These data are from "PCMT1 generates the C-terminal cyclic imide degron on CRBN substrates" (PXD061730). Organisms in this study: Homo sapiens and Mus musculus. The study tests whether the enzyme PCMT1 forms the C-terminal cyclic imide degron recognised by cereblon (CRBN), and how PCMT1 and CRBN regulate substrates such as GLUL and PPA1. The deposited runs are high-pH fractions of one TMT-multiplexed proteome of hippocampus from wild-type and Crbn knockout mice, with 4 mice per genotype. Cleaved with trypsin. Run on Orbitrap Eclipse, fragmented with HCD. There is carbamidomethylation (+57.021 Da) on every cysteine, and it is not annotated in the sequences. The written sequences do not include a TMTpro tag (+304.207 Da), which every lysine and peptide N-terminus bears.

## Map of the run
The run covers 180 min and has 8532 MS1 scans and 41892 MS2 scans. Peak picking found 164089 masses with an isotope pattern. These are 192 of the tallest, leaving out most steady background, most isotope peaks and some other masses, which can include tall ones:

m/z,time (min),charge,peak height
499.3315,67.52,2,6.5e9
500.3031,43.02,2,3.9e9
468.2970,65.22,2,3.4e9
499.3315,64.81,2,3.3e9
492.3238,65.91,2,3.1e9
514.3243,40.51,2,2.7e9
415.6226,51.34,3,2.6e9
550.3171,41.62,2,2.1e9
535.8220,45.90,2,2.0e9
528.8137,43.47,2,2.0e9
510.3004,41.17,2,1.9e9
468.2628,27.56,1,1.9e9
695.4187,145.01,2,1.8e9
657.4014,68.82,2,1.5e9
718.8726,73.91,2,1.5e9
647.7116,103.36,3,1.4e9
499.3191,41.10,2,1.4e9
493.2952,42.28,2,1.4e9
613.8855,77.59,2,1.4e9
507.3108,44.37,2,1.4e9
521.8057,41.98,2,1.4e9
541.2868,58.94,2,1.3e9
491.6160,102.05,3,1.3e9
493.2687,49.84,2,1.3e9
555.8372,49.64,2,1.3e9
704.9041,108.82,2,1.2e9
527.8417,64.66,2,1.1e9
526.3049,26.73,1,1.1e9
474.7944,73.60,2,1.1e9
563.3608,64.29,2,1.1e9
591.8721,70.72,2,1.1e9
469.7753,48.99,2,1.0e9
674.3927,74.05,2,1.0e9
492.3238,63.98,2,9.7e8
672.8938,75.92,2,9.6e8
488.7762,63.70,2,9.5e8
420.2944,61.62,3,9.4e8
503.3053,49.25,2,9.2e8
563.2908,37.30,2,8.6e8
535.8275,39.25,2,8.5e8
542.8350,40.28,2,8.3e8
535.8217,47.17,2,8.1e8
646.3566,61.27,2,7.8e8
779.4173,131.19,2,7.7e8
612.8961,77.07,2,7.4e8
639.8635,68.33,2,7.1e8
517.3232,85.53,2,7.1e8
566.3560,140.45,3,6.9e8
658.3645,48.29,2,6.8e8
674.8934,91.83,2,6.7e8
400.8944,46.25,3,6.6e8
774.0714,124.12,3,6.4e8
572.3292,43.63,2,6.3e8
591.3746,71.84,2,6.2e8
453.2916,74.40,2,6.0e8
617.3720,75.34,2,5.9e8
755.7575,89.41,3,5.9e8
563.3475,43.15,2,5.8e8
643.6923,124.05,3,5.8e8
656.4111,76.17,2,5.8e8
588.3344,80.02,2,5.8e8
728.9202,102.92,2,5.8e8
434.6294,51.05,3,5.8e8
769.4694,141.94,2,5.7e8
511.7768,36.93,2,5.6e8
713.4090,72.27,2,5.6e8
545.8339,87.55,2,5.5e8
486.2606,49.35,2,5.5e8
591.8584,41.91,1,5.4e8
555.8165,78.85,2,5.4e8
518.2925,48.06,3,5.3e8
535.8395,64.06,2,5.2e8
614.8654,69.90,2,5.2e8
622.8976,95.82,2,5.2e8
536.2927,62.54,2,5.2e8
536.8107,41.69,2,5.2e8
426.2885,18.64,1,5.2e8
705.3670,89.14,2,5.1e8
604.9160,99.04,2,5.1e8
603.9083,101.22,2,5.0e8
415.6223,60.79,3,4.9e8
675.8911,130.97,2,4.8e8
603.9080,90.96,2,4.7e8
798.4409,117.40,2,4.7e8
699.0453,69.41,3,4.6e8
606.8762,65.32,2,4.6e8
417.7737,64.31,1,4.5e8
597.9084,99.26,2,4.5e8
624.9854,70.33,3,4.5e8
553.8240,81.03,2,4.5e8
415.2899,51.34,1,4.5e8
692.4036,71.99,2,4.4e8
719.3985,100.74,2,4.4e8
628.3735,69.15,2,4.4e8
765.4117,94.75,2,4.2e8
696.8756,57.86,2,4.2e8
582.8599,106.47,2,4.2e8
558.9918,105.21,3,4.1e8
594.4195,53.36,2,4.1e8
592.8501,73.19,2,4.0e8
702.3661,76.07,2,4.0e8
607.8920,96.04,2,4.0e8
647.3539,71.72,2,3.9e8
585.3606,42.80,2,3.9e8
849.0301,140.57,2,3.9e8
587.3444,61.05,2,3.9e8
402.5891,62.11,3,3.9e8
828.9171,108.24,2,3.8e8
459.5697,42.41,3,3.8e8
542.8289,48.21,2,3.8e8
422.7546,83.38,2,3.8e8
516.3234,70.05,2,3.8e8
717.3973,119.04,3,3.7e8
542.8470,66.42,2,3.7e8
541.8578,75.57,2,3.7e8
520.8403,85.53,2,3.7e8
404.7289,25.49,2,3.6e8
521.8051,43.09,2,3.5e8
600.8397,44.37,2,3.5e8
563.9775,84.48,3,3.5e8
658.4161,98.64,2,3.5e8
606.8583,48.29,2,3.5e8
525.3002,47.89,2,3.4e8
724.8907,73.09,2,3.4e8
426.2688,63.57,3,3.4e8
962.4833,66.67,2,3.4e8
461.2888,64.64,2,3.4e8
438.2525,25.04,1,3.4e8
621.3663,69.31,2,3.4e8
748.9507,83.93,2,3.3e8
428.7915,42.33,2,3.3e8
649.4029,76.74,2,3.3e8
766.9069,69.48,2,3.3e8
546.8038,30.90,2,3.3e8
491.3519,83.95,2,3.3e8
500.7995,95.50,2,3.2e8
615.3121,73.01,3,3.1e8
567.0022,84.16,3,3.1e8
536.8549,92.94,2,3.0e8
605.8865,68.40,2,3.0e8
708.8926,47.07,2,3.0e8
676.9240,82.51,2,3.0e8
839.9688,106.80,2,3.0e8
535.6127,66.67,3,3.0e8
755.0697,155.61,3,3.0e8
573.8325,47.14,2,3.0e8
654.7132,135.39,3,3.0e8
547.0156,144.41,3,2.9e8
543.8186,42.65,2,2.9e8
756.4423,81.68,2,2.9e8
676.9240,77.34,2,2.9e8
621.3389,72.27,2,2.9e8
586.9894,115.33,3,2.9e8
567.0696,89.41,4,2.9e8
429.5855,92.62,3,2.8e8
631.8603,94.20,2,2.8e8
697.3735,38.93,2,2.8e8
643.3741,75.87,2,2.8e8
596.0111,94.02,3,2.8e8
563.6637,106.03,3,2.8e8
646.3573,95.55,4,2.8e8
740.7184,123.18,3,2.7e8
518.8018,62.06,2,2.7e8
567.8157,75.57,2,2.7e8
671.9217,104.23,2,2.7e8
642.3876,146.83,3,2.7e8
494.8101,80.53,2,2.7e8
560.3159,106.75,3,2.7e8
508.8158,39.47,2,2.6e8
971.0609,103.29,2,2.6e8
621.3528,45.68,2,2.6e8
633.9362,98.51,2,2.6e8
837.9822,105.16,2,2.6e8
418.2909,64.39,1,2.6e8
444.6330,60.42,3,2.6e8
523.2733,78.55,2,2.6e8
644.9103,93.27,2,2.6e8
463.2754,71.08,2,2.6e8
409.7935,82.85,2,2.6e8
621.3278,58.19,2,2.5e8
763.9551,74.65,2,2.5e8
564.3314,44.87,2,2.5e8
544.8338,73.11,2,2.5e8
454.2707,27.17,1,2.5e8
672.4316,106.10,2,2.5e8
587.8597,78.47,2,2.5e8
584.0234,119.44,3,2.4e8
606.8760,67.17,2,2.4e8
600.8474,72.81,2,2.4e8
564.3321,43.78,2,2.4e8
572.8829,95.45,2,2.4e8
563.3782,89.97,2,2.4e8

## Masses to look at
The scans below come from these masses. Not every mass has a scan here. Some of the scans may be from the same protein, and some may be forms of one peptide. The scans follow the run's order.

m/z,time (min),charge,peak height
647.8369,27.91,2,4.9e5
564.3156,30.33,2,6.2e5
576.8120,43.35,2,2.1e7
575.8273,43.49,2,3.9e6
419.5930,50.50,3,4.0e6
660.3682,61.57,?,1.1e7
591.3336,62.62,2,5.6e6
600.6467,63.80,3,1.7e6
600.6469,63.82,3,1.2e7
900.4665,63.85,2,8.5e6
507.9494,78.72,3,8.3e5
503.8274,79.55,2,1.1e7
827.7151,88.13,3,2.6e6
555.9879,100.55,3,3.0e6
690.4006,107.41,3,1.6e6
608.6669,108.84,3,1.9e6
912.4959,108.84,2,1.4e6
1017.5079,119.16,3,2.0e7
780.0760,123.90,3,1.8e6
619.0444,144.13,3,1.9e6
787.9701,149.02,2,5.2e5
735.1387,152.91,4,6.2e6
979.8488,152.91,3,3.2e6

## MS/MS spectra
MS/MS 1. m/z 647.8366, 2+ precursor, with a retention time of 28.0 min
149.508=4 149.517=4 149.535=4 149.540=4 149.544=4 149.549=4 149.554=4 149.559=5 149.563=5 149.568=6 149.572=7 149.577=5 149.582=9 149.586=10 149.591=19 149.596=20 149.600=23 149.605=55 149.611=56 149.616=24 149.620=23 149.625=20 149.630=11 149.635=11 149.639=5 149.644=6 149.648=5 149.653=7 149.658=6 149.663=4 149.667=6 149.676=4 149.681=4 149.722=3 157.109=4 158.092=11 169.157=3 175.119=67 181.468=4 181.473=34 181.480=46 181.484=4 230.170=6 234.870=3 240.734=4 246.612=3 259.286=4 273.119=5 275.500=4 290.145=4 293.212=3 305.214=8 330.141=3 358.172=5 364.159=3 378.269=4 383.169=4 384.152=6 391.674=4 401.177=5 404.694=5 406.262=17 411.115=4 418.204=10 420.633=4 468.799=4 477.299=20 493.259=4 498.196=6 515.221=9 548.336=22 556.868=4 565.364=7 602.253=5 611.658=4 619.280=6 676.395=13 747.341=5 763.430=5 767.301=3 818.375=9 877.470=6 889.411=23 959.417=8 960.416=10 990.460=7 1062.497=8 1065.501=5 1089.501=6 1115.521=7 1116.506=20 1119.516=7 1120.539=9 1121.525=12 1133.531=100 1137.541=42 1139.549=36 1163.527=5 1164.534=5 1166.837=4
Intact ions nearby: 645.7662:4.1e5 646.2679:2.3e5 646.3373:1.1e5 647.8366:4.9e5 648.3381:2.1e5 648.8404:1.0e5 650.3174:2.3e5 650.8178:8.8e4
Peak identities: 175.119 [y1 +R]; 290.145 [y2 +D]; 418.204 [y3 +Q]; 619.280 [y5 +SN]; 747.341 [y6 +Q]; 818.375 [y7 +A]; 889.411 [y8 +A]; 406.262 [b1 +T]; 477.299 [b2 +A]; 548.336 [b3 +A]; 676.395 [b4 +Q]; 763.430 [b5 +S]; 877.470 [b6 +N]; 157.109 [y1-H2O]; 158.092 [y1-NH3]; 273.119 [y2-NH3]; 401.177 [y3-NH3]; 515.221 [y4-NH3]; 602.253 [y5-NH3]; 378.269 [a1]; 330.141 [int. QSN]; 358.172 [int. AAQS]; 305.214 [intact tag]
Call: TAAQSNQDR
Confidence: firm, 99%
Next best: nothing close
Protein: Sentrin-specific protease 6 (Senp6, B7ZWN9)

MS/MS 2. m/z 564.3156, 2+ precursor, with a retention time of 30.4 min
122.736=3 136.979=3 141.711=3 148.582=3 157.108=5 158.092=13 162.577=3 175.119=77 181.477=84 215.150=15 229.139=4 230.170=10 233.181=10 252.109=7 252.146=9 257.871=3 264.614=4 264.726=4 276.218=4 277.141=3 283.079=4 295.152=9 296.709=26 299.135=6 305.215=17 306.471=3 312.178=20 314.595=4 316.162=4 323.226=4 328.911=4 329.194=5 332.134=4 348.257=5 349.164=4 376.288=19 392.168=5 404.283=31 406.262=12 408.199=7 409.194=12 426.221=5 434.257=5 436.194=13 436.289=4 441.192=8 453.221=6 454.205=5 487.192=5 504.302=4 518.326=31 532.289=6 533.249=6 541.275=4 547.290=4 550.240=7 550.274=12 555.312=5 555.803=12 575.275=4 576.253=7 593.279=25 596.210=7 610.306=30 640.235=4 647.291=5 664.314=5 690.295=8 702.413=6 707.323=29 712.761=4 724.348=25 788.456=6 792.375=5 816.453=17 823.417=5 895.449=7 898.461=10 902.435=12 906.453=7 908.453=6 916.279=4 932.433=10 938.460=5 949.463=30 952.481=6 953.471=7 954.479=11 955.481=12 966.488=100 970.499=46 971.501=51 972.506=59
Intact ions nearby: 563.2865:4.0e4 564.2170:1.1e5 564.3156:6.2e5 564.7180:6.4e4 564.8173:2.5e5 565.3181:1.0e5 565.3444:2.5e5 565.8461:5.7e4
Peak identities: 175.119 [y1 +R]; 312.178 [y2 +H]; 426.221 [y3 +N]; 610.306 [y5 +PS]; 724.348 [y6 +N]; 404.283 [b1 +V]; 518.326 [b2 +N]; 702.413 [b4 +PS]; 816.453 [b5 +N]; 157.108 [y1-H2O]; 158.092 [y1-NH3]; 295.152 [y2-NH3]; 409.194 [y3-NH3]; 593.279 [y5-NH3]; 707.323 [y6-NH3]; 376.288 [a1]; 788.456 [a5]; 555.312 [prec-H2O 2+]; 555.803 [prec-NH3 2+]; 299.135 [int. NPS]; 436.194 [int. PSNH]; 305.215 [intact tag]
Call: VNPSNHR
Confidence: good, 95%
Next best: nothing close
Protein: E3 ubiquitin-protein ligase NEDD4-like (Nedd4l, Q8CFI0)

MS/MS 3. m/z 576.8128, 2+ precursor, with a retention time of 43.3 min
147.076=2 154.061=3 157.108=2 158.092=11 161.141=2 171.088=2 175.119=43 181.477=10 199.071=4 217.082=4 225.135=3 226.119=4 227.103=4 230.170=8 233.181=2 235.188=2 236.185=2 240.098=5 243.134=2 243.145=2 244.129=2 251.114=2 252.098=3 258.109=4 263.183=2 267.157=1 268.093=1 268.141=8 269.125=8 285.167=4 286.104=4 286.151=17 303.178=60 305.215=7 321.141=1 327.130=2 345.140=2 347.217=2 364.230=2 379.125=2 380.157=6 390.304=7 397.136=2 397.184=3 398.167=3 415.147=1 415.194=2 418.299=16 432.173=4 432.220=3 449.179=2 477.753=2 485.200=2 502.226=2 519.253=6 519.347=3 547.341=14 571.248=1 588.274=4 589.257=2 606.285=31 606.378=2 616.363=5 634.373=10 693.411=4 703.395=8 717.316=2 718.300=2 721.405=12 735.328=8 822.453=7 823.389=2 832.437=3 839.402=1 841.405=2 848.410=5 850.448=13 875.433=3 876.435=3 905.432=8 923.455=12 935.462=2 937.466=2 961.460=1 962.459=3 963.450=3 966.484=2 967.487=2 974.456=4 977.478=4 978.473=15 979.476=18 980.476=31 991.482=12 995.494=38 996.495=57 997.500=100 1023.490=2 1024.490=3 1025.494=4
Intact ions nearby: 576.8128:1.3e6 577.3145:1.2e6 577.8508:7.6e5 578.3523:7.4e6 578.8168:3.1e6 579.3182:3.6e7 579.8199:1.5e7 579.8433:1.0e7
Peak identities: 175.119 [y1 +R]; 303.178 [y2 +Q]; 432.220 [y3 +E]; 519.253 [y4 +S]; 606.285 [y5 +S]; 735.328 [y6 +E]; 418.299 [b1 +L]; 547.341 [b2 +E]; 634.373 [b3 +S]; 721.405 [b4 +S]; 850.448 [b5 +E]; 157.108 [y1-H2O]; 158.092 [y1-NH3]; 285.167 [y2-H2O]; 286.151 [y2-NH3]; 415.194 [y3-NH3]; 502.226 [y4-NH3]; 588.274 [y5-H2O]; 589.257 [y5-NH3]; 717.316 [y6-H2O]; 718.300 [y6-NH3]; 616.363 [b3-H2O]; 703.395 [b4-H2O]; 832.437 [b5-H2O]; 390.304 [a1]; 519.347 [a2]; 606.378 [a3]; 693.411 [a4]; 822.453 [a5]; 327.130 [int. SEQ-H2O]; 345.140 [int. SEQ]; 432.173 [int. SSEQ]; 305.215 [intact tag]
Call: LESSEQR
Confidence: firm, 99%
Next best: nothing close
Protein: Phosphatase and actin regulator 1 (Phactr1, Q2M3X8) (or a close relative)

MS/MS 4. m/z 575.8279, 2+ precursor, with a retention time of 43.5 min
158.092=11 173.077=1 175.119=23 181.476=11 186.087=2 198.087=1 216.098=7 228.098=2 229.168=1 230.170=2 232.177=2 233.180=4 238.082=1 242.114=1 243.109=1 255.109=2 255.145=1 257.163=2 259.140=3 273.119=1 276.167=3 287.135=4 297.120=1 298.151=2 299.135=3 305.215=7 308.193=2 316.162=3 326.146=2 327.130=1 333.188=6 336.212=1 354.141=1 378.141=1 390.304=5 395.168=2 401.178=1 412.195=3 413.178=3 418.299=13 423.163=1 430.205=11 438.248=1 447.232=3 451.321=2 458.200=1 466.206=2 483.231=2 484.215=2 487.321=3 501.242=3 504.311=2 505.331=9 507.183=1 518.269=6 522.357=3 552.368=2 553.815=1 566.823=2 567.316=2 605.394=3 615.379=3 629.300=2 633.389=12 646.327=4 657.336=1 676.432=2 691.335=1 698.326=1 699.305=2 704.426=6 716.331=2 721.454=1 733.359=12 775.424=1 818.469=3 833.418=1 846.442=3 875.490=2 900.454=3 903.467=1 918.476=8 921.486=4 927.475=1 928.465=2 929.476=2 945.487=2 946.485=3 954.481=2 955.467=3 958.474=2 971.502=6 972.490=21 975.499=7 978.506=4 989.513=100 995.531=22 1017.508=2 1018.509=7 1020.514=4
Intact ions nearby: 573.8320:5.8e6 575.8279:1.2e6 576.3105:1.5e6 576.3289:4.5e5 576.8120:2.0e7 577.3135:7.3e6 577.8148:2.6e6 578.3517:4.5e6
Peak identities: 175.119 [y1 +R]; 276.167 [y2 +T]; 333.188 [y3 +G]; 447.232 [y4 +N]; 518.269 [y5 +A]; 646.327 [y6 +Q]; 733.359 [y7 +S]; 418.299 [b1 +L]; 505.331 [b2 +S]; 633.389 [b3 +Q]; 704.426 [b4 +A]; 818.469 [b5 +N]; 875.490 [b6 +G]; 158.092 [y1-NH3]; 259.140 [y2-NH3]; 316.162 [y3-NH3]; 430.205 [y4-NH3]; 501.242 [y5-NH3]; 629.300 [y6-NH3]; 716.331 [y7-NH3]; 487.321 [b2-H2O]; 615.379 [b3-H2O]; 390.304 [a1]; 605.394 [a3]; 676.432 [a4]; 566.823 [prec-H2O 2+]; 567.316 [prec-NH3 2+]; 243.109 [int. ANG]; 255.109 [int. NGT-H2O]; 273.119 [int. NGT]; 287.135 [int. SQA]; 401.178 [int. SQAN]; 305.215 [intact tag]
Call: LSQANGTR
Confidence: firm, 99%
Next best: nothing close
Protein: Lethal(2) giant larvae protein homolog 1 (Llgl1, Q80Y17)

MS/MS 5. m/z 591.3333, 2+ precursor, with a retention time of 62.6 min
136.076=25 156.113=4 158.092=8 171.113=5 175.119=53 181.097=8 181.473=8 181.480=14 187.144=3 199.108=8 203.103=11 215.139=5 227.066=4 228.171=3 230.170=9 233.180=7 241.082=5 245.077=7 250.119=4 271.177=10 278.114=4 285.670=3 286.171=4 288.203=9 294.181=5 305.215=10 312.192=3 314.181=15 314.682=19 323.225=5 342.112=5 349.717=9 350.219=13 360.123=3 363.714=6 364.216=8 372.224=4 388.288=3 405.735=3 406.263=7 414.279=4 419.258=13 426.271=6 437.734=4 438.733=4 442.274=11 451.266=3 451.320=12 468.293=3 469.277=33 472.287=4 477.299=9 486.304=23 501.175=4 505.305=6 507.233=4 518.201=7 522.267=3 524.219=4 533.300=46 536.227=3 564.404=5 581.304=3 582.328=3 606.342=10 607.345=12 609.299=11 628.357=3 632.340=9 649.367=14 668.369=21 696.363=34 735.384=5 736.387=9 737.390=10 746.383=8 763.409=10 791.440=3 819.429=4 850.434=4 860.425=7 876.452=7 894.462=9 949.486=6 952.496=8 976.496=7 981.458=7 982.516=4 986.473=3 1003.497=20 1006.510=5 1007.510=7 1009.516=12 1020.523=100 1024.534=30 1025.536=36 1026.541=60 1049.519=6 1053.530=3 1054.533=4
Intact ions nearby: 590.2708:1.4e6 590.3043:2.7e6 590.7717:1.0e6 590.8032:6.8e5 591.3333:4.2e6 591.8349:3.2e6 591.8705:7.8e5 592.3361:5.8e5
Peak identities: 175.119 [y1 +R]; 288.203 [y2 +I]; 486.304 [y4 +PT]; 649.367 [y5 +Y]; 763.409 [y6 +N]; 419.258 [b1 +N]; 533.300 [b2 +N]; 696.363 [b3 +Y]; 894.462 [b5 +PT]; 158.092 [y1-NH3]; 271.177 [y2-NH3]; 372.224 [y3-NH3]; 468.293 [y4-H2O]; 469.277 [y4-NH3]; 632.340 [y5-NH3]; 746.383 [y6-NH3]; 876.452 [b5-H2O]; 505.305 [a2]; 668.369 [a3]; 582.328 [prec-H2O 2+]; 294.181 [int. PTI-H2O]; 312.192 [int. PTI]; 136.076 [imm. Y]; 305.215 [intact tag]
Call: NNYPTIR
Confidence: firm, 99%
Next best: nothing close
Protein: Vacuolar protein sorting-associated protein 33A (Vps33a, Q9D2N9)

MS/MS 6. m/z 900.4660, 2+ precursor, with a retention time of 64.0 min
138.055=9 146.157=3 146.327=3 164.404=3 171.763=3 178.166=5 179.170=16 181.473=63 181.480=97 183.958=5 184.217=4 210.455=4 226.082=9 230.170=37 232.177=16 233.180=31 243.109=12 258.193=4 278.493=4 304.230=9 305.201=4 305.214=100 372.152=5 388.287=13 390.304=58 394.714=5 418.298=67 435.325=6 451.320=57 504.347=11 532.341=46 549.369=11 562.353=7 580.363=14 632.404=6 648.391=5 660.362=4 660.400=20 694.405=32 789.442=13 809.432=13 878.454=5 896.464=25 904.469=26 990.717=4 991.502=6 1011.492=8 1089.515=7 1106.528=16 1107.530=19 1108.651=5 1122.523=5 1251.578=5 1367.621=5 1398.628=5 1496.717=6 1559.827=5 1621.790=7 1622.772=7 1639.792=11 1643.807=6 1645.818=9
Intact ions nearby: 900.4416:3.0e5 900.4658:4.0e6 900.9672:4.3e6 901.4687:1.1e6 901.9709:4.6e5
Peak identities: 451.320 [y1 +K]; 580.363 [y2 +E]; 694.405 [y3 +N]; 809.432 [y4 +D]; 896.464 [y5 +S]; 1011.492 [y6 +D]; 418.298 [b1 +L]; 532.341 [b2 +N]; 660.400 [b3 +Q]; 789.442 [b4 +E]; 904.469 [b5 +D]; 991.502 [b6 +S]; 1106.528 [b7 +D]; 562.353 [y2-H2O]; 878.454 [y5-H2O]; 1122.523 [y7-H2O]; 390.304 [a1]; 504.347 [a2]; 632.404 [a3]; 243.109 [int. NQ]; 372.152 [int. NQE]; 305.214 [intact tag]; 1107.530 [b7 M+1]
Call: LNQEDSDNEK
Confidence: firm, 99%
Next best: nothing close
Protein: Protein Hook homolog 3 (Hook3, Q8BUK6)

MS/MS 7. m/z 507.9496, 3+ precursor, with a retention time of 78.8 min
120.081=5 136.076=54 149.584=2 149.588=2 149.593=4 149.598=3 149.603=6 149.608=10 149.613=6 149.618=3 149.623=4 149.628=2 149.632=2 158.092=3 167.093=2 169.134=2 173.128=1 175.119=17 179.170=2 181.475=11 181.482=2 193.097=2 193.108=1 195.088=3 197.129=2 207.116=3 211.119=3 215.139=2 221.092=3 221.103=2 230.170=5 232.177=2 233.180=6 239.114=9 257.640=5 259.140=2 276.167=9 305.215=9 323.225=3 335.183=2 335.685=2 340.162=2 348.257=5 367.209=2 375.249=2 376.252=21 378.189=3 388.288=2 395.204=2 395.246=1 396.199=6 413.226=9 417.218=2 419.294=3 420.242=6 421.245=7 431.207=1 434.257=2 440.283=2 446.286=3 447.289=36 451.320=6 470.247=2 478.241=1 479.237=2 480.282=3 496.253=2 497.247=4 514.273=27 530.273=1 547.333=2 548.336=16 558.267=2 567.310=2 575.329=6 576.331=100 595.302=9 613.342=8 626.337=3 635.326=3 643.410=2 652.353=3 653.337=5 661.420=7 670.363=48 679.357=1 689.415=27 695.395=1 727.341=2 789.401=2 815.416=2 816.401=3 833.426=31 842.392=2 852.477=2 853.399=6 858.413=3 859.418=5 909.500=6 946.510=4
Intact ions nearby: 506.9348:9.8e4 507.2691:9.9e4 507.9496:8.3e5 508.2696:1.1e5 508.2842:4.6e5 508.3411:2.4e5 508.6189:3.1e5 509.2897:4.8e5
Peak identities: 175.119 [y1 +R]; 276.167 [y2 +T]; 413.226 [y3 +H]; 207.116 [y3 2+]; 514.273 [y4 +T]; 257.640 [y4 2+]; 613.342 [y5 +V]; 670.363 [y6 +G]; 335.685 [y6 2+]; 833.426 [y7 +Y]; 417.218 [y7 2+]; 946.510 [y8 +I]; 376.252 [b1 +A]; 447.289 [b2 +A]; 576.331 [b3 +E]; 689.415 [b4 +I]; 852.477 [b5 +Y]; 909.500 [b6 +G]; 158.092 [y1-NH3]; 259.140 [y2-NH3]; 396.199 [y3-NH3]; 497.247 [y4-NH3]; 652.353 [y6-H2O]; 653.337 [y6-NH3]; 815.416 [y7-H2O]; 816.401 [y7-NH3]; 348.257 [a1]; 419.294 [a2]; 548.336 [a3]; 661.420 [a4]; 193.097 [int. YG-CO]; 211.119 [int. TH-CO]; 221.092 [int. YG]; 221.103 [int. TH-H2O]; 239.114 [int. TH]; 340.162 [int. THT]; 395.204 [int. GVTH]; 136.076 [imm. Y]; 305.215 [intact tag]
Call: AAEIYGVTHTR
Confidence: firm, 99%
Next best: nothing close
Protein: Pre-mRNA-splicing factor SYF1 (Xab2, Q9DCD2)

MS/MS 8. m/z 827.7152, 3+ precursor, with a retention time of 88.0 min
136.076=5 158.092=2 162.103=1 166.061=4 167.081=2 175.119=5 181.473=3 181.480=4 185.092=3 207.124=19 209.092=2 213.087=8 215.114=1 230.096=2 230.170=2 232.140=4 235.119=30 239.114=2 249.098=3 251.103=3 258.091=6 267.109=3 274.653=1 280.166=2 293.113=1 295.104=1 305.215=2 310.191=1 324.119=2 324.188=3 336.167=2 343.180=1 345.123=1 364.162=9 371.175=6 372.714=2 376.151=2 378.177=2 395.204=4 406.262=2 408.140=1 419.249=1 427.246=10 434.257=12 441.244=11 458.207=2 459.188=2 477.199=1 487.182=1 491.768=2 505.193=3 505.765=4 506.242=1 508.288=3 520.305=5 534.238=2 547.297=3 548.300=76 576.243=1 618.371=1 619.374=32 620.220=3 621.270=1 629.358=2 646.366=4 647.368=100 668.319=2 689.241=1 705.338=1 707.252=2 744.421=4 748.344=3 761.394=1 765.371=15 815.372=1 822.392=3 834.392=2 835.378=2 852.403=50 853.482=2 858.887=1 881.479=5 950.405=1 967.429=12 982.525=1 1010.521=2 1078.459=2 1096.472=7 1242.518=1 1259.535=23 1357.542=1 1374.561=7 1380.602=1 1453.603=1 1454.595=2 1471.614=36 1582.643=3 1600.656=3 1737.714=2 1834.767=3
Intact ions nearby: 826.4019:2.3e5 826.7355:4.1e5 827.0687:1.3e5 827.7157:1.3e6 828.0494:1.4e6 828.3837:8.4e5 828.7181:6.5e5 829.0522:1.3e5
Peak identities: 175.119 [y1 +R]; 232.140 [y2 +G]; 395.204 [y3 +Y]; 508.288 [y4 +L]; 668.319 [y5 +C]; 765.371 [y6 +P]; 852.403 [y7 +S]; 967.429 [y8 +D]; 1096.472 [y9 +E]; 1259.535 [y10 +Y]; 1374.561 [y11 +D]; 1471.614 [y12 +P]; 1600.656 [y13 +E]; 1737.714 [y14 +H]; 1834.767 [y15 +P]; 434.257 [b1 +E]; 548.300 [b2 +N]; 647.368 [b3 +V]; 744.421 [b4 +P]; 881.479 [b5 +H]; 441.244 [b5 2+]; 1010.521 [b6 +E]; 505.765 [b6 2+]; 815.372 [b11 2+]; 858.887 [b12 2+ +S]; 158.092 [y1-NH3]; 215.114 [y2-NH3]; 378.177 [y3-NH3]; 748.344 [y6-NH3]; 834.392 [y7-H2O]; 835.378 [y7-NH3]; 950.405 [y8-NH3]; 1078.459 [y9-H2O]; 1242.518 [y10-NH3]; 621.270 [y10-H2O 2+]; 1357.542 [y11-NH3]; 1453.603 [y12-H2O]; 1454.595 [y12-NH3]; 1582.643 [y13-H2O]; 629.358 [b3-H2O]; 406.262 [a1]; 520.305 [a2]; 619.374 [a3]; 853.482 [a5]; 982.525 [a6]; 167.081 [int. SP-H2O]; 185.092 [int. SP]; 207.124 [int. PH-CO]; 213.087 [int. PD]; 230.096 [int. PC-CO]; 235.119 [int. PH]; 239.114 [int. HE-CO]; 249.098 [int. HE-H2O]; 258.091 [int. PC]; 267.109 [int. HE]; 293.113 [int. YE]; 345.123 [int. SPC]; 364.162 [int. PHE]; 371.175 [int. PCL]; 376.151 [int. PDY]; 408.140 [int. DYE]; 458.207 [int. SPCL]; 505.193 [int. EPDY]; 534.238 [int. PCLY]; 576.243 [int. PHEPD]; 620.220 [int. PDYED]; 707.252 [int. PDYEDS]; 136.076 [imm. Y]; 305.215 [intact tag]
Call: ENVPHEPDYEDSPCLYGR
Confidence: firm, 99%
Next best: nothing close
Protein: Phosphatase and actin regulator 1 (Phactr1, Q2M3X8)

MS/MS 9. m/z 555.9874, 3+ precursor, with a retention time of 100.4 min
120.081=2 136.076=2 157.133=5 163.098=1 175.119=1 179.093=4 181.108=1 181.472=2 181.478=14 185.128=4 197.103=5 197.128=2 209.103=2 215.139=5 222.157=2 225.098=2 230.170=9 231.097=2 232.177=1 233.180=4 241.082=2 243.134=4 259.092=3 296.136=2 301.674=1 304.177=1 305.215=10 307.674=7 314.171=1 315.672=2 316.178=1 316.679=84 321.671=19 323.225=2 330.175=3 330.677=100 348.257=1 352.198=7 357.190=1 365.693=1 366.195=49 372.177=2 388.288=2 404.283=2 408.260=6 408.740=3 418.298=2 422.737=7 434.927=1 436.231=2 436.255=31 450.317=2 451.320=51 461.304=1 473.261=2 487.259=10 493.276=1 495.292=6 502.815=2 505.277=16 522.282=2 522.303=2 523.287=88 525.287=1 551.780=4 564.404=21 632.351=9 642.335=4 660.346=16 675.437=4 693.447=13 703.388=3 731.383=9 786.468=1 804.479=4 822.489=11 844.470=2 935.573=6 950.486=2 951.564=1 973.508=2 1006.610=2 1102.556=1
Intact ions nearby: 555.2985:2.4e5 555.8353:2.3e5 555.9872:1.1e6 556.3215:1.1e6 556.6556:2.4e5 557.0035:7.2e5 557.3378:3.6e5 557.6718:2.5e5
Peak identities: 451.320 [y1 +K]; 564.404 [y2 +I]; 693.447 [y3 +E]; 822.489 [y4 +E]; 935.573 [y5 +L]; 1006.610 [y6 +A]; 436.255 [b1 +M]; 523.287 [b2 +S]; 660.346 [b3 +H]; 330.677 [b3 2+]; 731.383 [b4 +A]; 366.195 [b4 2+]; 844.470 [b5 +L]; 422.737 [b5 2+]; 973.508 [b6 +E]; 487.259 [b6 2+]; 1102.556 [b7 +E]; 551.780 [b7 2+]; 675.437 [y3-H2O]; 804.479 [y4-H2O]; 505.277 [b2-H2O]; 642.335 [b3-H2O]; 321.671 [b3-H2O 2+]; 357.190 [b4-H2O 2+]; 408.260 [a1]; 495.292 [a2]; 632.351 [a3]; 703.388 [a4]; 157.133 [int. AL-CO]; 181.108 [int. HA-CO]; 185.128 [int. AL]; 197.103 [int. SH-CO]; 209.103 [int. HA]; 215.139 [int. LE-CO]; 225.098 [int. SH]; 231.097 [int. EE-CO]; 241.082 [int. EE-H2O]; 243.134 [int. LE]; 259.092 [int. EE]; 296.136 [int. SHA]; 314.171 [int. ALE]; 372.177 [int. LEE]; 305.215 [intact tag]
Call: MSHALEEIK
Confidence: firm, 99%
Next best: nothing close
Protein: KH domain-containing, RNA-binding, signal transduction-associated protein 2 (Khdrbs2, Q9WU01)

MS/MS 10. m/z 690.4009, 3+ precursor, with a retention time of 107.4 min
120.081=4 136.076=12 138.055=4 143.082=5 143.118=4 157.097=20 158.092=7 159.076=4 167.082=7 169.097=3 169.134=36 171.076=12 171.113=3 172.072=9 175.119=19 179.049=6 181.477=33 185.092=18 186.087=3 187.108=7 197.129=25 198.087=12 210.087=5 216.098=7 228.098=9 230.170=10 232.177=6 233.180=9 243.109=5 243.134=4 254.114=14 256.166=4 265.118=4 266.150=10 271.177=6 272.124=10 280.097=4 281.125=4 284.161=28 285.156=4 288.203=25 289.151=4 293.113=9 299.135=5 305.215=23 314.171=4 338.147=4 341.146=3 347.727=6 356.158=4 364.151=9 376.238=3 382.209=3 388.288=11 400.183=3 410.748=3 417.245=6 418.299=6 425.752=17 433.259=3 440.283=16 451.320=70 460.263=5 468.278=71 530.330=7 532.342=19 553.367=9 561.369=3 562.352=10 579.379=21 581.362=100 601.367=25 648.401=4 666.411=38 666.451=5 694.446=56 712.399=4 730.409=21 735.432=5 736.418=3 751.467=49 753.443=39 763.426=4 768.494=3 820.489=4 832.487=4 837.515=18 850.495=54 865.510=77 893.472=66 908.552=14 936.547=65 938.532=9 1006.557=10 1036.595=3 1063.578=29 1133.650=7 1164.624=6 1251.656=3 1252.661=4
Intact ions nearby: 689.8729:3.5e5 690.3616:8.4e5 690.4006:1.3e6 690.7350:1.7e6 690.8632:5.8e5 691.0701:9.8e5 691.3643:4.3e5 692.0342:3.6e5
Peak identities: 451.320 [y1 +K]; 579.379 [y2 +Q]; 666.411 [y3 +S]; 753.443 [y4 +S]; 850.495 [y5 +P]; 425.752 [y5 2+]; 1036.595 [y7 +VS]; 1133.650 [y8 +P]; 468.278 [b1 +Y]; 581.362 [b2 +L]; 694.446 [b3 +L]; 751.467 [b4 +G]; 865.510 [b5 +N]; 936.547 [b6 +A]; 561.369 [y2-H2O]; 562.352 [y2-NH3]; 648.401 [y3-H2O]; 735.432 [y4-H2O]; 736.418 [y4-NH3]; 832.487 [y5-H2O]; 460.263 [y6-H2O 2+]; 440.283 [a1]; 553.367 [a2]; 666.451 [a3]; 837.515 [a5]; 908.552 [a6]; 143.118 [int. LG-CO]; 157.097 [int. SP-CO]; 158.092 [int. NA-CO]; 167.082 [int. SP-H2O]; 169.097 [int. AP]; 169.134 [int. PV-CO]; 171.113 [int. LG]; 172.072 [int. GN]; 185.092 [int. SP]; 186.087 [int. NA]; 187.108 [int. VS]; 197.129 [int. PV]; 198.087 [int. SQ-H2O]; 216.098 [int. SQ]; 243.109 [int. GNA]; 254.114 [int. SPS-H2O]; 266.150 [int. PVS-H2O]; 272.124 [int. SPS]; 284.161 [int. PVS]; 285.156 [int. LGN]; 382.209 [int. NAPV]; 400.183 [int. PSSQ]; 136.076 [imm. Y]; 305.215 [intact tag]
Call: YLLGNAPVSPSSQK
Confidence: firm, 99%
Next best: nothing close
Protein: Telomeric repeat-binding factor 2-interacting protein 1 (Terf2ip, Q91VL8)

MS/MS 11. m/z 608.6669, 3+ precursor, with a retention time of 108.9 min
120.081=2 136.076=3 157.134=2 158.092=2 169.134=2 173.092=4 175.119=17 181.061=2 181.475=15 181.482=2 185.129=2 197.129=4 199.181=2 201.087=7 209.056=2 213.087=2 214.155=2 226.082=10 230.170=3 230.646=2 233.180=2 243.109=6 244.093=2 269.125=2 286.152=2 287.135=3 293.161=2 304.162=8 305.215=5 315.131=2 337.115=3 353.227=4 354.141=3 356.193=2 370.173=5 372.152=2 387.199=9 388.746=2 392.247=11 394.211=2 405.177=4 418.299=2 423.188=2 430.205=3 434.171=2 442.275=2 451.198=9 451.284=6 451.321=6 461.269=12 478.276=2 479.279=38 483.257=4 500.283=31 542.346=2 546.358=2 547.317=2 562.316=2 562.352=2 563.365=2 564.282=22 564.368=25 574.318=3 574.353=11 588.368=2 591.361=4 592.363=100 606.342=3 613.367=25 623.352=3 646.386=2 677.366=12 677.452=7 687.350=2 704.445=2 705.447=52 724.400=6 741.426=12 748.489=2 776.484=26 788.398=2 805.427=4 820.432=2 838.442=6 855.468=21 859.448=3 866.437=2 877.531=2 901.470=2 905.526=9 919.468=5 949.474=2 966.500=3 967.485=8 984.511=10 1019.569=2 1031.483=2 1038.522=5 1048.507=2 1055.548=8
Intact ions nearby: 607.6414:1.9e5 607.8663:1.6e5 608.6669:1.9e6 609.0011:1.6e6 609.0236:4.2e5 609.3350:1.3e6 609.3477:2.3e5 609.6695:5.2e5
Peak identities: 175.119 [y1 +R]; 304.162 [y2 +E]; 451.198 [y3 +M(ox)]; 564.282 [y4 +L]; 677.366 [y5 +I]; 805.427 [y6 +Q]; 919.468 [y7 +N]; 1048.507 [y8 +E]; 392.247 [b1 +S]; 479.279 [b2 +S]; 592.363 [b3 +L]; 705.447 [b4 +L]; 776.484 [b5 +A]; 905.526 [b6 +E]; 1019.569 [b7 +N]; 158.092 [y1-NH3]; 286.152 [y2-H2O]; 287.135 [y2-NH3]; 387.199 [y3-CH4SO]; 434.171 [y3-NH3]; 500.283 [y4-CH4SO]; 613.367 [y5-CH4SO]; 741.426 [y6-CH4SO]; 788.398 [y6-NH3]; 394.211 [y6-H2O 2+]; 855.468 [y7-CH4SO]; 984.511 [y8-CH4SO]; 1031.483 [y8-NH3]; 1055.548 [y9-CH4SO]; 461.269 [b2-H2O]; 574.353 [b3-H2O]; 451.284 [a2]; 564.368 [a3]; 677.452 [a4]; 748.489 [a5]; 877.531 [a6]; 157.134 [int. LA-CO]; 173.092 [int. AE-CO]; 185.129 [int. LA]; 201.087 [int. AE]; 226.082 [int. EN-H2O]; 243.109 [int. NQ]; 244.093 [int. EN]; 315.131 [int. AEN]; 354.141 [int. ENQ-H2O]; 356.193 [int. NQI]; 372.152 [int. ENQ]; 305.215 [intact tag]
Call: SSLLAENQILM(ox)ER
Confidence: firm, 99%
Next best: nothing close
Protein: Protein Hook homolog 3 (Hook3, Q8BUK6)

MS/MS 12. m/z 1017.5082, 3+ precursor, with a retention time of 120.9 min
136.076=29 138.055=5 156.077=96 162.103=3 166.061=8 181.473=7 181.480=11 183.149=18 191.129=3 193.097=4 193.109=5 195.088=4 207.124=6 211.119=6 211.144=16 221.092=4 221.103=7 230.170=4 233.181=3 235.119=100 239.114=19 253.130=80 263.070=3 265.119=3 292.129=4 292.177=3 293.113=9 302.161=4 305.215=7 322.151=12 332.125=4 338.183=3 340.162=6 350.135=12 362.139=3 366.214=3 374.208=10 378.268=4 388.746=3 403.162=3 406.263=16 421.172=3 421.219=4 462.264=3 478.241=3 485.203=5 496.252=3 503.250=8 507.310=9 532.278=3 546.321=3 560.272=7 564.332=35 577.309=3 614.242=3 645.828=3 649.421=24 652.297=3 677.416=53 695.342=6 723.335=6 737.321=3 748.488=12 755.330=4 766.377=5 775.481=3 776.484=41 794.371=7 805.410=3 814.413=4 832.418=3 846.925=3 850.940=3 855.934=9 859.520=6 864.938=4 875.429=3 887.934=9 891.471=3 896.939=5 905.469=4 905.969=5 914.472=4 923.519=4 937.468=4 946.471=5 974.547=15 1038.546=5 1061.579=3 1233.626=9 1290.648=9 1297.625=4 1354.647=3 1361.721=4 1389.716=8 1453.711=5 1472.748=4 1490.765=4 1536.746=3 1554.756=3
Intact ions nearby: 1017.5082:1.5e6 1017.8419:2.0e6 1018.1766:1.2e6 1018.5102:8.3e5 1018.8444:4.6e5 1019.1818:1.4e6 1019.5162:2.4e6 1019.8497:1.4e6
Peak identities: no assignments
Call: unknown

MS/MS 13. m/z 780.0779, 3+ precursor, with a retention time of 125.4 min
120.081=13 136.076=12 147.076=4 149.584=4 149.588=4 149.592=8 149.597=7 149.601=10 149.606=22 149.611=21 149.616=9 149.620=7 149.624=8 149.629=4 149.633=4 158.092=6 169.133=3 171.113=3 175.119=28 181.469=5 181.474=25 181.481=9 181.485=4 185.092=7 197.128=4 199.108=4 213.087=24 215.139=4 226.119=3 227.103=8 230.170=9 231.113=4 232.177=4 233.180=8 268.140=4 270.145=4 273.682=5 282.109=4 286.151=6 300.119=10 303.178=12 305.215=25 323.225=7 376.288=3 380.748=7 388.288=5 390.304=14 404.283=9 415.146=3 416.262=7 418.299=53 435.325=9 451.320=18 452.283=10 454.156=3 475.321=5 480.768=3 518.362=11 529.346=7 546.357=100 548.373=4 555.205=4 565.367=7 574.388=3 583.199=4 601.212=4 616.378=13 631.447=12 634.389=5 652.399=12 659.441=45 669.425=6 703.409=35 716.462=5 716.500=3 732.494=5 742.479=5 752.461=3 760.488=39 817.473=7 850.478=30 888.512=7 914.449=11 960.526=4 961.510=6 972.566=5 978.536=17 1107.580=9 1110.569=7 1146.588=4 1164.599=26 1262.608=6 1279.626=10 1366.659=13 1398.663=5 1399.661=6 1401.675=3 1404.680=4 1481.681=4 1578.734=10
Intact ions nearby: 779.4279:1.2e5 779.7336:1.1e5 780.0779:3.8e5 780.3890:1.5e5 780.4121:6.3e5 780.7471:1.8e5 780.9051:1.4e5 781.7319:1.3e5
Peak identities: 175.119 [y1 +R]; 303.178 [y2 +Q]; 416.262 [y3 +I]; 529.346 [y4 +L]; 616.378 [y5 +S]; 703.409 [y6 +S]; 850.478 [y7 +F]; 978.536 [y8 +Q]; 1107.580 [y9 +E]; 1164.599 [y10 +G]; 1279.626 [y11 +N(deam)]; 1366.659 [y12 +S]; 1481.681 [y13 +D]; 1578.734 [y14 +P]; 418.299 [b1 +L]; 546.357 [b2 +Q]; 659.441 [b3 +I]; 760.488 [b4 +T]; 972.566 [b6 +PD]; 158.092 [y1-NH3]; 286.151 [y2-NH3]; 960.526 [y8-H2O]; 961.510 [y8-NH3]; 480.768 [y8-H2O 2+]; 1146.588 [y10-H2O]; 1262.608 [y11-NH3]; 742.479 [b4-H2O]; 390.304 [a1]; 518.362 [a2]; 631.447 [a3]; 732.494 [a4]; 171.113 [int. TP-CO]; 185.092 [int. PD-CO]; 197.128 [int. IT-H2O]; 199.108 [int. TP]; 213.087 [int. PD]; 215.139 [int. IT]; 282.109 [int. PDS-H2O]; 300.119 [int. PDS]; 415.146 [int. PDSN(deam)]; 601.212 [int. PDSN(deam)GE]; 120.081 [imm. F]; 305.215 [intact tag]
Call: LQITPDSN(deam)GEQFSSLIQR
Confidence: firm, 99%
Next best: nothing close
Protein: E3 ubiquitin-protein ligase NEDD4-like (Nedd4l, Q8CFI0)

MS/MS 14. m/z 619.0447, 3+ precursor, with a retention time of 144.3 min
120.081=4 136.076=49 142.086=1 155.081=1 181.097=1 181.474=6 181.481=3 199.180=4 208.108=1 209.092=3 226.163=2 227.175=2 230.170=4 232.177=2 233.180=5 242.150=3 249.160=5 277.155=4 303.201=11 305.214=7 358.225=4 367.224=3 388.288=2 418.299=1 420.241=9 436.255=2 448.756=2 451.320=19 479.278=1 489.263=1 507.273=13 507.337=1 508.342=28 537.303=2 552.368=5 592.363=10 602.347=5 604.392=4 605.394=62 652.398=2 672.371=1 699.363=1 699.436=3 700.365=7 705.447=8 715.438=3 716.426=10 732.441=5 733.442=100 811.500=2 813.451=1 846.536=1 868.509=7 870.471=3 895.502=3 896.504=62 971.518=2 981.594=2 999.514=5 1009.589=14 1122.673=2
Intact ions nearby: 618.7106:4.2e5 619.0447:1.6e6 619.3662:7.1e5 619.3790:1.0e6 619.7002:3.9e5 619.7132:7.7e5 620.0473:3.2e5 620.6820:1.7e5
Peak identities: 451.320 [y1 +K]; 226.163 [y1 2+]; 508.342 [y2 +G]; 605.394 [y3 +P]; 303.201 [y3 2+]; 846.536 [y5 +LQ]; 420.241 [b1 +D]; 507.273 [b2 +S]; 733.442 [b4 +LI]; 896.504 [b5 +Y]; 1009.589 [b6 +L]; 1122.673 [b7 +L]; 716.426 [y4-NH3]; 489.263 [b2-H2O]; 602.347 [b3-H2O]; 715.438 [b4-H2O]; 479.278 [a2]; 592.363 [a3]; 705.447 [a4]; 868.509 [a5]; 981.594 [a6]; 155.081 [int. PG]; 199.180 [int. LI-CO]; 227.175 [int. LI]; 242.150 [int. LQ]; 249.160 [int. IY-CO]; 277.155 [int. IY]; 136.076 [imm. Y]; 305.214 [intact tag]
Call: DSLIYLLQPGK
Confidence: firm, 99%
Next best: nothing close
Protein: Thiamine pyrophosphokinase 1 (Tpk1, Q9R0M5)

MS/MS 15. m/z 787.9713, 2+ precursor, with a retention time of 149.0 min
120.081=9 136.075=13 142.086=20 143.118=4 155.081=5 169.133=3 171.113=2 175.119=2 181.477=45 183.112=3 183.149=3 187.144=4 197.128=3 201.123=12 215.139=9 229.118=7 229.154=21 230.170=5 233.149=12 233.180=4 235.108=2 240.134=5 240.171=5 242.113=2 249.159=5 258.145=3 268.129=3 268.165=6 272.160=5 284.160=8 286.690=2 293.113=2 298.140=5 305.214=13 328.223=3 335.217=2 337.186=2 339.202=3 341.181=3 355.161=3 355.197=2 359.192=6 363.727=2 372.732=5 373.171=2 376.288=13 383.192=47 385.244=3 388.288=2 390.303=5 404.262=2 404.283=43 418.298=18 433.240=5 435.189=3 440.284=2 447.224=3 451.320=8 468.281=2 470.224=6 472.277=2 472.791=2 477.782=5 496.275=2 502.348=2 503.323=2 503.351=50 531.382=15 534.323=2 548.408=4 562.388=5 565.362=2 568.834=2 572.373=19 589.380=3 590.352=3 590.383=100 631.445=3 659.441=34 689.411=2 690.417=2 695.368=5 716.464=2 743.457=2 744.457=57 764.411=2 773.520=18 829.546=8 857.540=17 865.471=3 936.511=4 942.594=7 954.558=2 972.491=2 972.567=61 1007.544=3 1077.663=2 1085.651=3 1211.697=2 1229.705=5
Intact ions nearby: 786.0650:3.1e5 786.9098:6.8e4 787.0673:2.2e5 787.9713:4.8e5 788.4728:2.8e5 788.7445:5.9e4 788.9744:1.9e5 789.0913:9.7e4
Peak identities: 233.149 [y2 +TL]; 404.283 [b1 +V]; 503.351 [b2 +V]; 590.383 [b3 +S]; 744.457 [b5 +PG]; 857.540 [b6 +I]; 972.567 [b7 +D]; 1085.651 [b8 +L]; 1229.705 [b10 +SG]; 215.139 [y2-H2O]; 328.223 [y3-H2O]; 385.244 [y4-H2O]; 472.277 [y5-H2O]; 572.373 [b3-H2O]; 954.558 [b7-H2O]; 1211.697 [b10-H2O]; 376.288 [a1]; 562.388 [a3]; 716.464 [a5]; 829.546 [a6]; 143.118 [int. GI-CO]; 155.081 [int. PG]; 171.113 [int. GI]; 183.112 [int. LS-H2O]; 201.123 [int. LS]; 229.118 [int. ID]; 240.134 [int. LSG-H2O]; 242.113 [int. SPG]; 258.145 [int. LSG]; 268.165 [int. PGI]; 272.160 [int. GLT]; 284.160 [int. VSP]; 341.181 [int. VSPG]; 355.197 [int. SPGI]; 359.192 [int. SGLT]; 373.171 [int. DLSG]; 383.192 [int. PGID]; 496.275 [int. PGIDL]; 305.214 [intact tag]
Call: VVSPGIDLSGLTL
Confidence: firm, 99%
Next best: nothing close
Protein: Mothers against decapentaplegic homolog 4 (Smad4, P97471)

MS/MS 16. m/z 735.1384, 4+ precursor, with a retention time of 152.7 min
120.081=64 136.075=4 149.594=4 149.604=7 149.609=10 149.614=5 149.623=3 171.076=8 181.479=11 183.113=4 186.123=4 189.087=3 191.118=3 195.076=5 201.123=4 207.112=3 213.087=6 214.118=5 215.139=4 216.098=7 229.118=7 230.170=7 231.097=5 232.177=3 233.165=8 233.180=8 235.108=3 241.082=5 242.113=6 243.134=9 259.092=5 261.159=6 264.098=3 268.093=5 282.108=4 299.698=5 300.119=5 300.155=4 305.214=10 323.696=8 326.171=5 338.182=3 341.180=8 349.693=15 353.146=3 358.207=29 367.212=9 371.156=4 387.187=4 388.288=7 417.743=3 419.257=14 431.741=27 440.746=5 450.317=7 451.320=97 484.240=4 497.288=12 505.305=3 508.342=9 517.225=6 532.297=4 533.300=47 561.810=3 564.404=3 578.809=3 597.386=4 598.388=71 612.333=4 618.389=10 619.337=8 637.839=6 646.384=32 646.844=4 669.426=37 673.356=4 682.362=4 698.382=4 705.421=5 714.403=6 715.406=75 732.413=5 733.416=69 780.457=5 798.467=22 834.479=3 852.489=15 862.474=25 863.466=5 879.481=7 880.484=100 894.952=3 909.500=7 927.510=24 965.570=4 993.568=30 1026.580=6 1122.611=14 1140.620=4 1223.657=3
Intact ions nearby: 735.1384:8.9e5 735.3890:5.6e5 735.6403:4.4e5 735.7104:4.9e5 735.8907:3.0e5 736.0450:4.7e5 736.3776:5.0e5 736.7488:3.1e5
Peak identities: 451.320 [y1 +K]; 598.388 [y2 +F]; 299.698 [y2 2+]; 669.426 [y3 +A]; 798.467 [y4 +E]; 927.510 [y5 +E]; 1026.580 [y6 +V]; 1140.620 [y7 +N]; 419.257 [b1 +N]; 533.300 [b2 +N]; 646.384 [b3 +L]; 733.416 [b4 +S]; 880.484 [b5 +F]; 993.568 [b6 +I]; 1122.611 [b7 +E]; 1223.657 [b8 +T]; 780.457 [y4-H2O]; 909.500 [y5-H2O]; 561.810 [y7-H2O 2+]; 612.333 [y8-H2O 2+]; 715.406 [b4-H2O]; 862.474 [b5-H2O]; 863.466 [b5-NH3]; 505.305 [a2]; 618.389 [a3]; 705.421 [a4]; 852.489 [a5]; 965.570 [a6]; 171.076 [int. TS-H2O]; 183.113 [int. LS-H2O]; 186.123 [int. NV-CO]; 189.087 [int. TS]; 201.123 [int. LS]; 207.112 [int. SF-CO]; 213.087 [int. ET-H2O]; 214.118 [int. NV]; 215.139 [int. IE-CO]; 216.098 [int. TN]; 229.118 [int. LD]; 231.097 [int. ET]; 233.165 [int. FI-CO]; 235.108 [int. SF]; 241.082 [int. EE-H2O]; 243.134 [int. IE]; 259.092 [int. EE]; 261.159 [int. FI]; 300.155 [int. ALD]; 387.187 [int. SALD]; 120.081 [imm. F]; 305.214 [intact tag]
Call: NNLSFIETSALDSTNVEEAFK
Confidence: firm, 99%
Next best: nothing close
Protein: Ras-related protein Rab-11B (Rab11b, P46638)

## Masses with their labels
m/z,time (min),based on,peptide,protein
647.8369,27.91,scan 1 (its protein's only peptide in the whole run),TAAQSNQDR,Senp6 (rests on one peptide)
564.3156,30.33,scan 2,VNPSNHR,Nedd4l
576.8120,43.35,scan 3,LESSEQR,Phactr1 (or a close relative)
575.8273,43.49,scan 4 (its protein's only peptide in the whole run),LSQANGTR,Llgl1 (rests on one peptide)
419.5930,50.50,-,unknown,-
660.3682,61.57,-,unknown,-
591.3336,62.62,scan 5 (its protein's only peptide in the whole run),NNYPTIR,Vps33a (rests on one peptide)
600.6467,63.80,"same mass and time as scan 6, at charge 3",LNQEDSDNEK,Hook3
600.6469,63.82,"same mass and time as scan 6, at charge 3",LNQEDSDNEK,Hook3
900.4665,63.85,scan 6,LNQEDSDNEK,Hook3
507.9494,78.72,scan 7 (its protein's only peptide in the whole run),AAEIYGVTHTR,Xab2 (rests on one peptide)
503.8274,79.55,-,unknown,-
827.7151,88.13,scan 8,ENVPHEPDYEDSPCLYGR,Phactr1
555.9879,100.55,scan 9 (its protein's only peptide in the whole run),MSHALEEIK,Khdrbs2 (rests on one peptide)
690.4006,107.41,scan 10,YLLGNAPVSPSSQK,Terf2ip
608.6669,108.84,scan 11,SSLLAENQILM(ox)ER,Hook3
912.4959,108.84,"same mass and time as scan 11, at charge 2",SSLLAENQILM(ox)ER,Hook3
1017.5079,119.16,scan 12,unknown,-
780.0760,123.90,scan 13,LQITPDSN(deam)GEQFSSLIQR,Nedd4l
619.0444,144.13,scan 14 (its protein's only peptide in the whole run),DSLIYLLQPGK,Tpk1 (rests on one peptide)
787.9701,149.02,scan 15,VVSPGIDLSGLTL,Smad4
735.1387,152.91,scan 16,NNLSFIETSALDSTNVEEAFK,Rab11b
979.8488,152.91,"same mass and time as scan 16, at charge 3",NNLSFIETSALDSTNVEEAFK,Rab11b

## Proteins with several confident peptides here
- Scans 2 and 13: 2 peptides of E3 ubiquitin-protein ligase NEDD4-like (Nedd4l, Q8CFI0). These scans cover residues 110-116 and 344-361 of its 1004 residues.
- Scans 3 and 8: 2 peptides of Phosphatase and actin regulator 1 (Phactr1, Q2M3X8). These scans cover residues 327-333 and 377-394 of its 580 residues. 1 of the peptides could also come from a close relative.
- Scans 6 and 11: 2 peptides of Protein Hook homolog 3 (Hook3, Q8BUK6). These scans cover residues 214-226 and 479-488 of its 718 residues.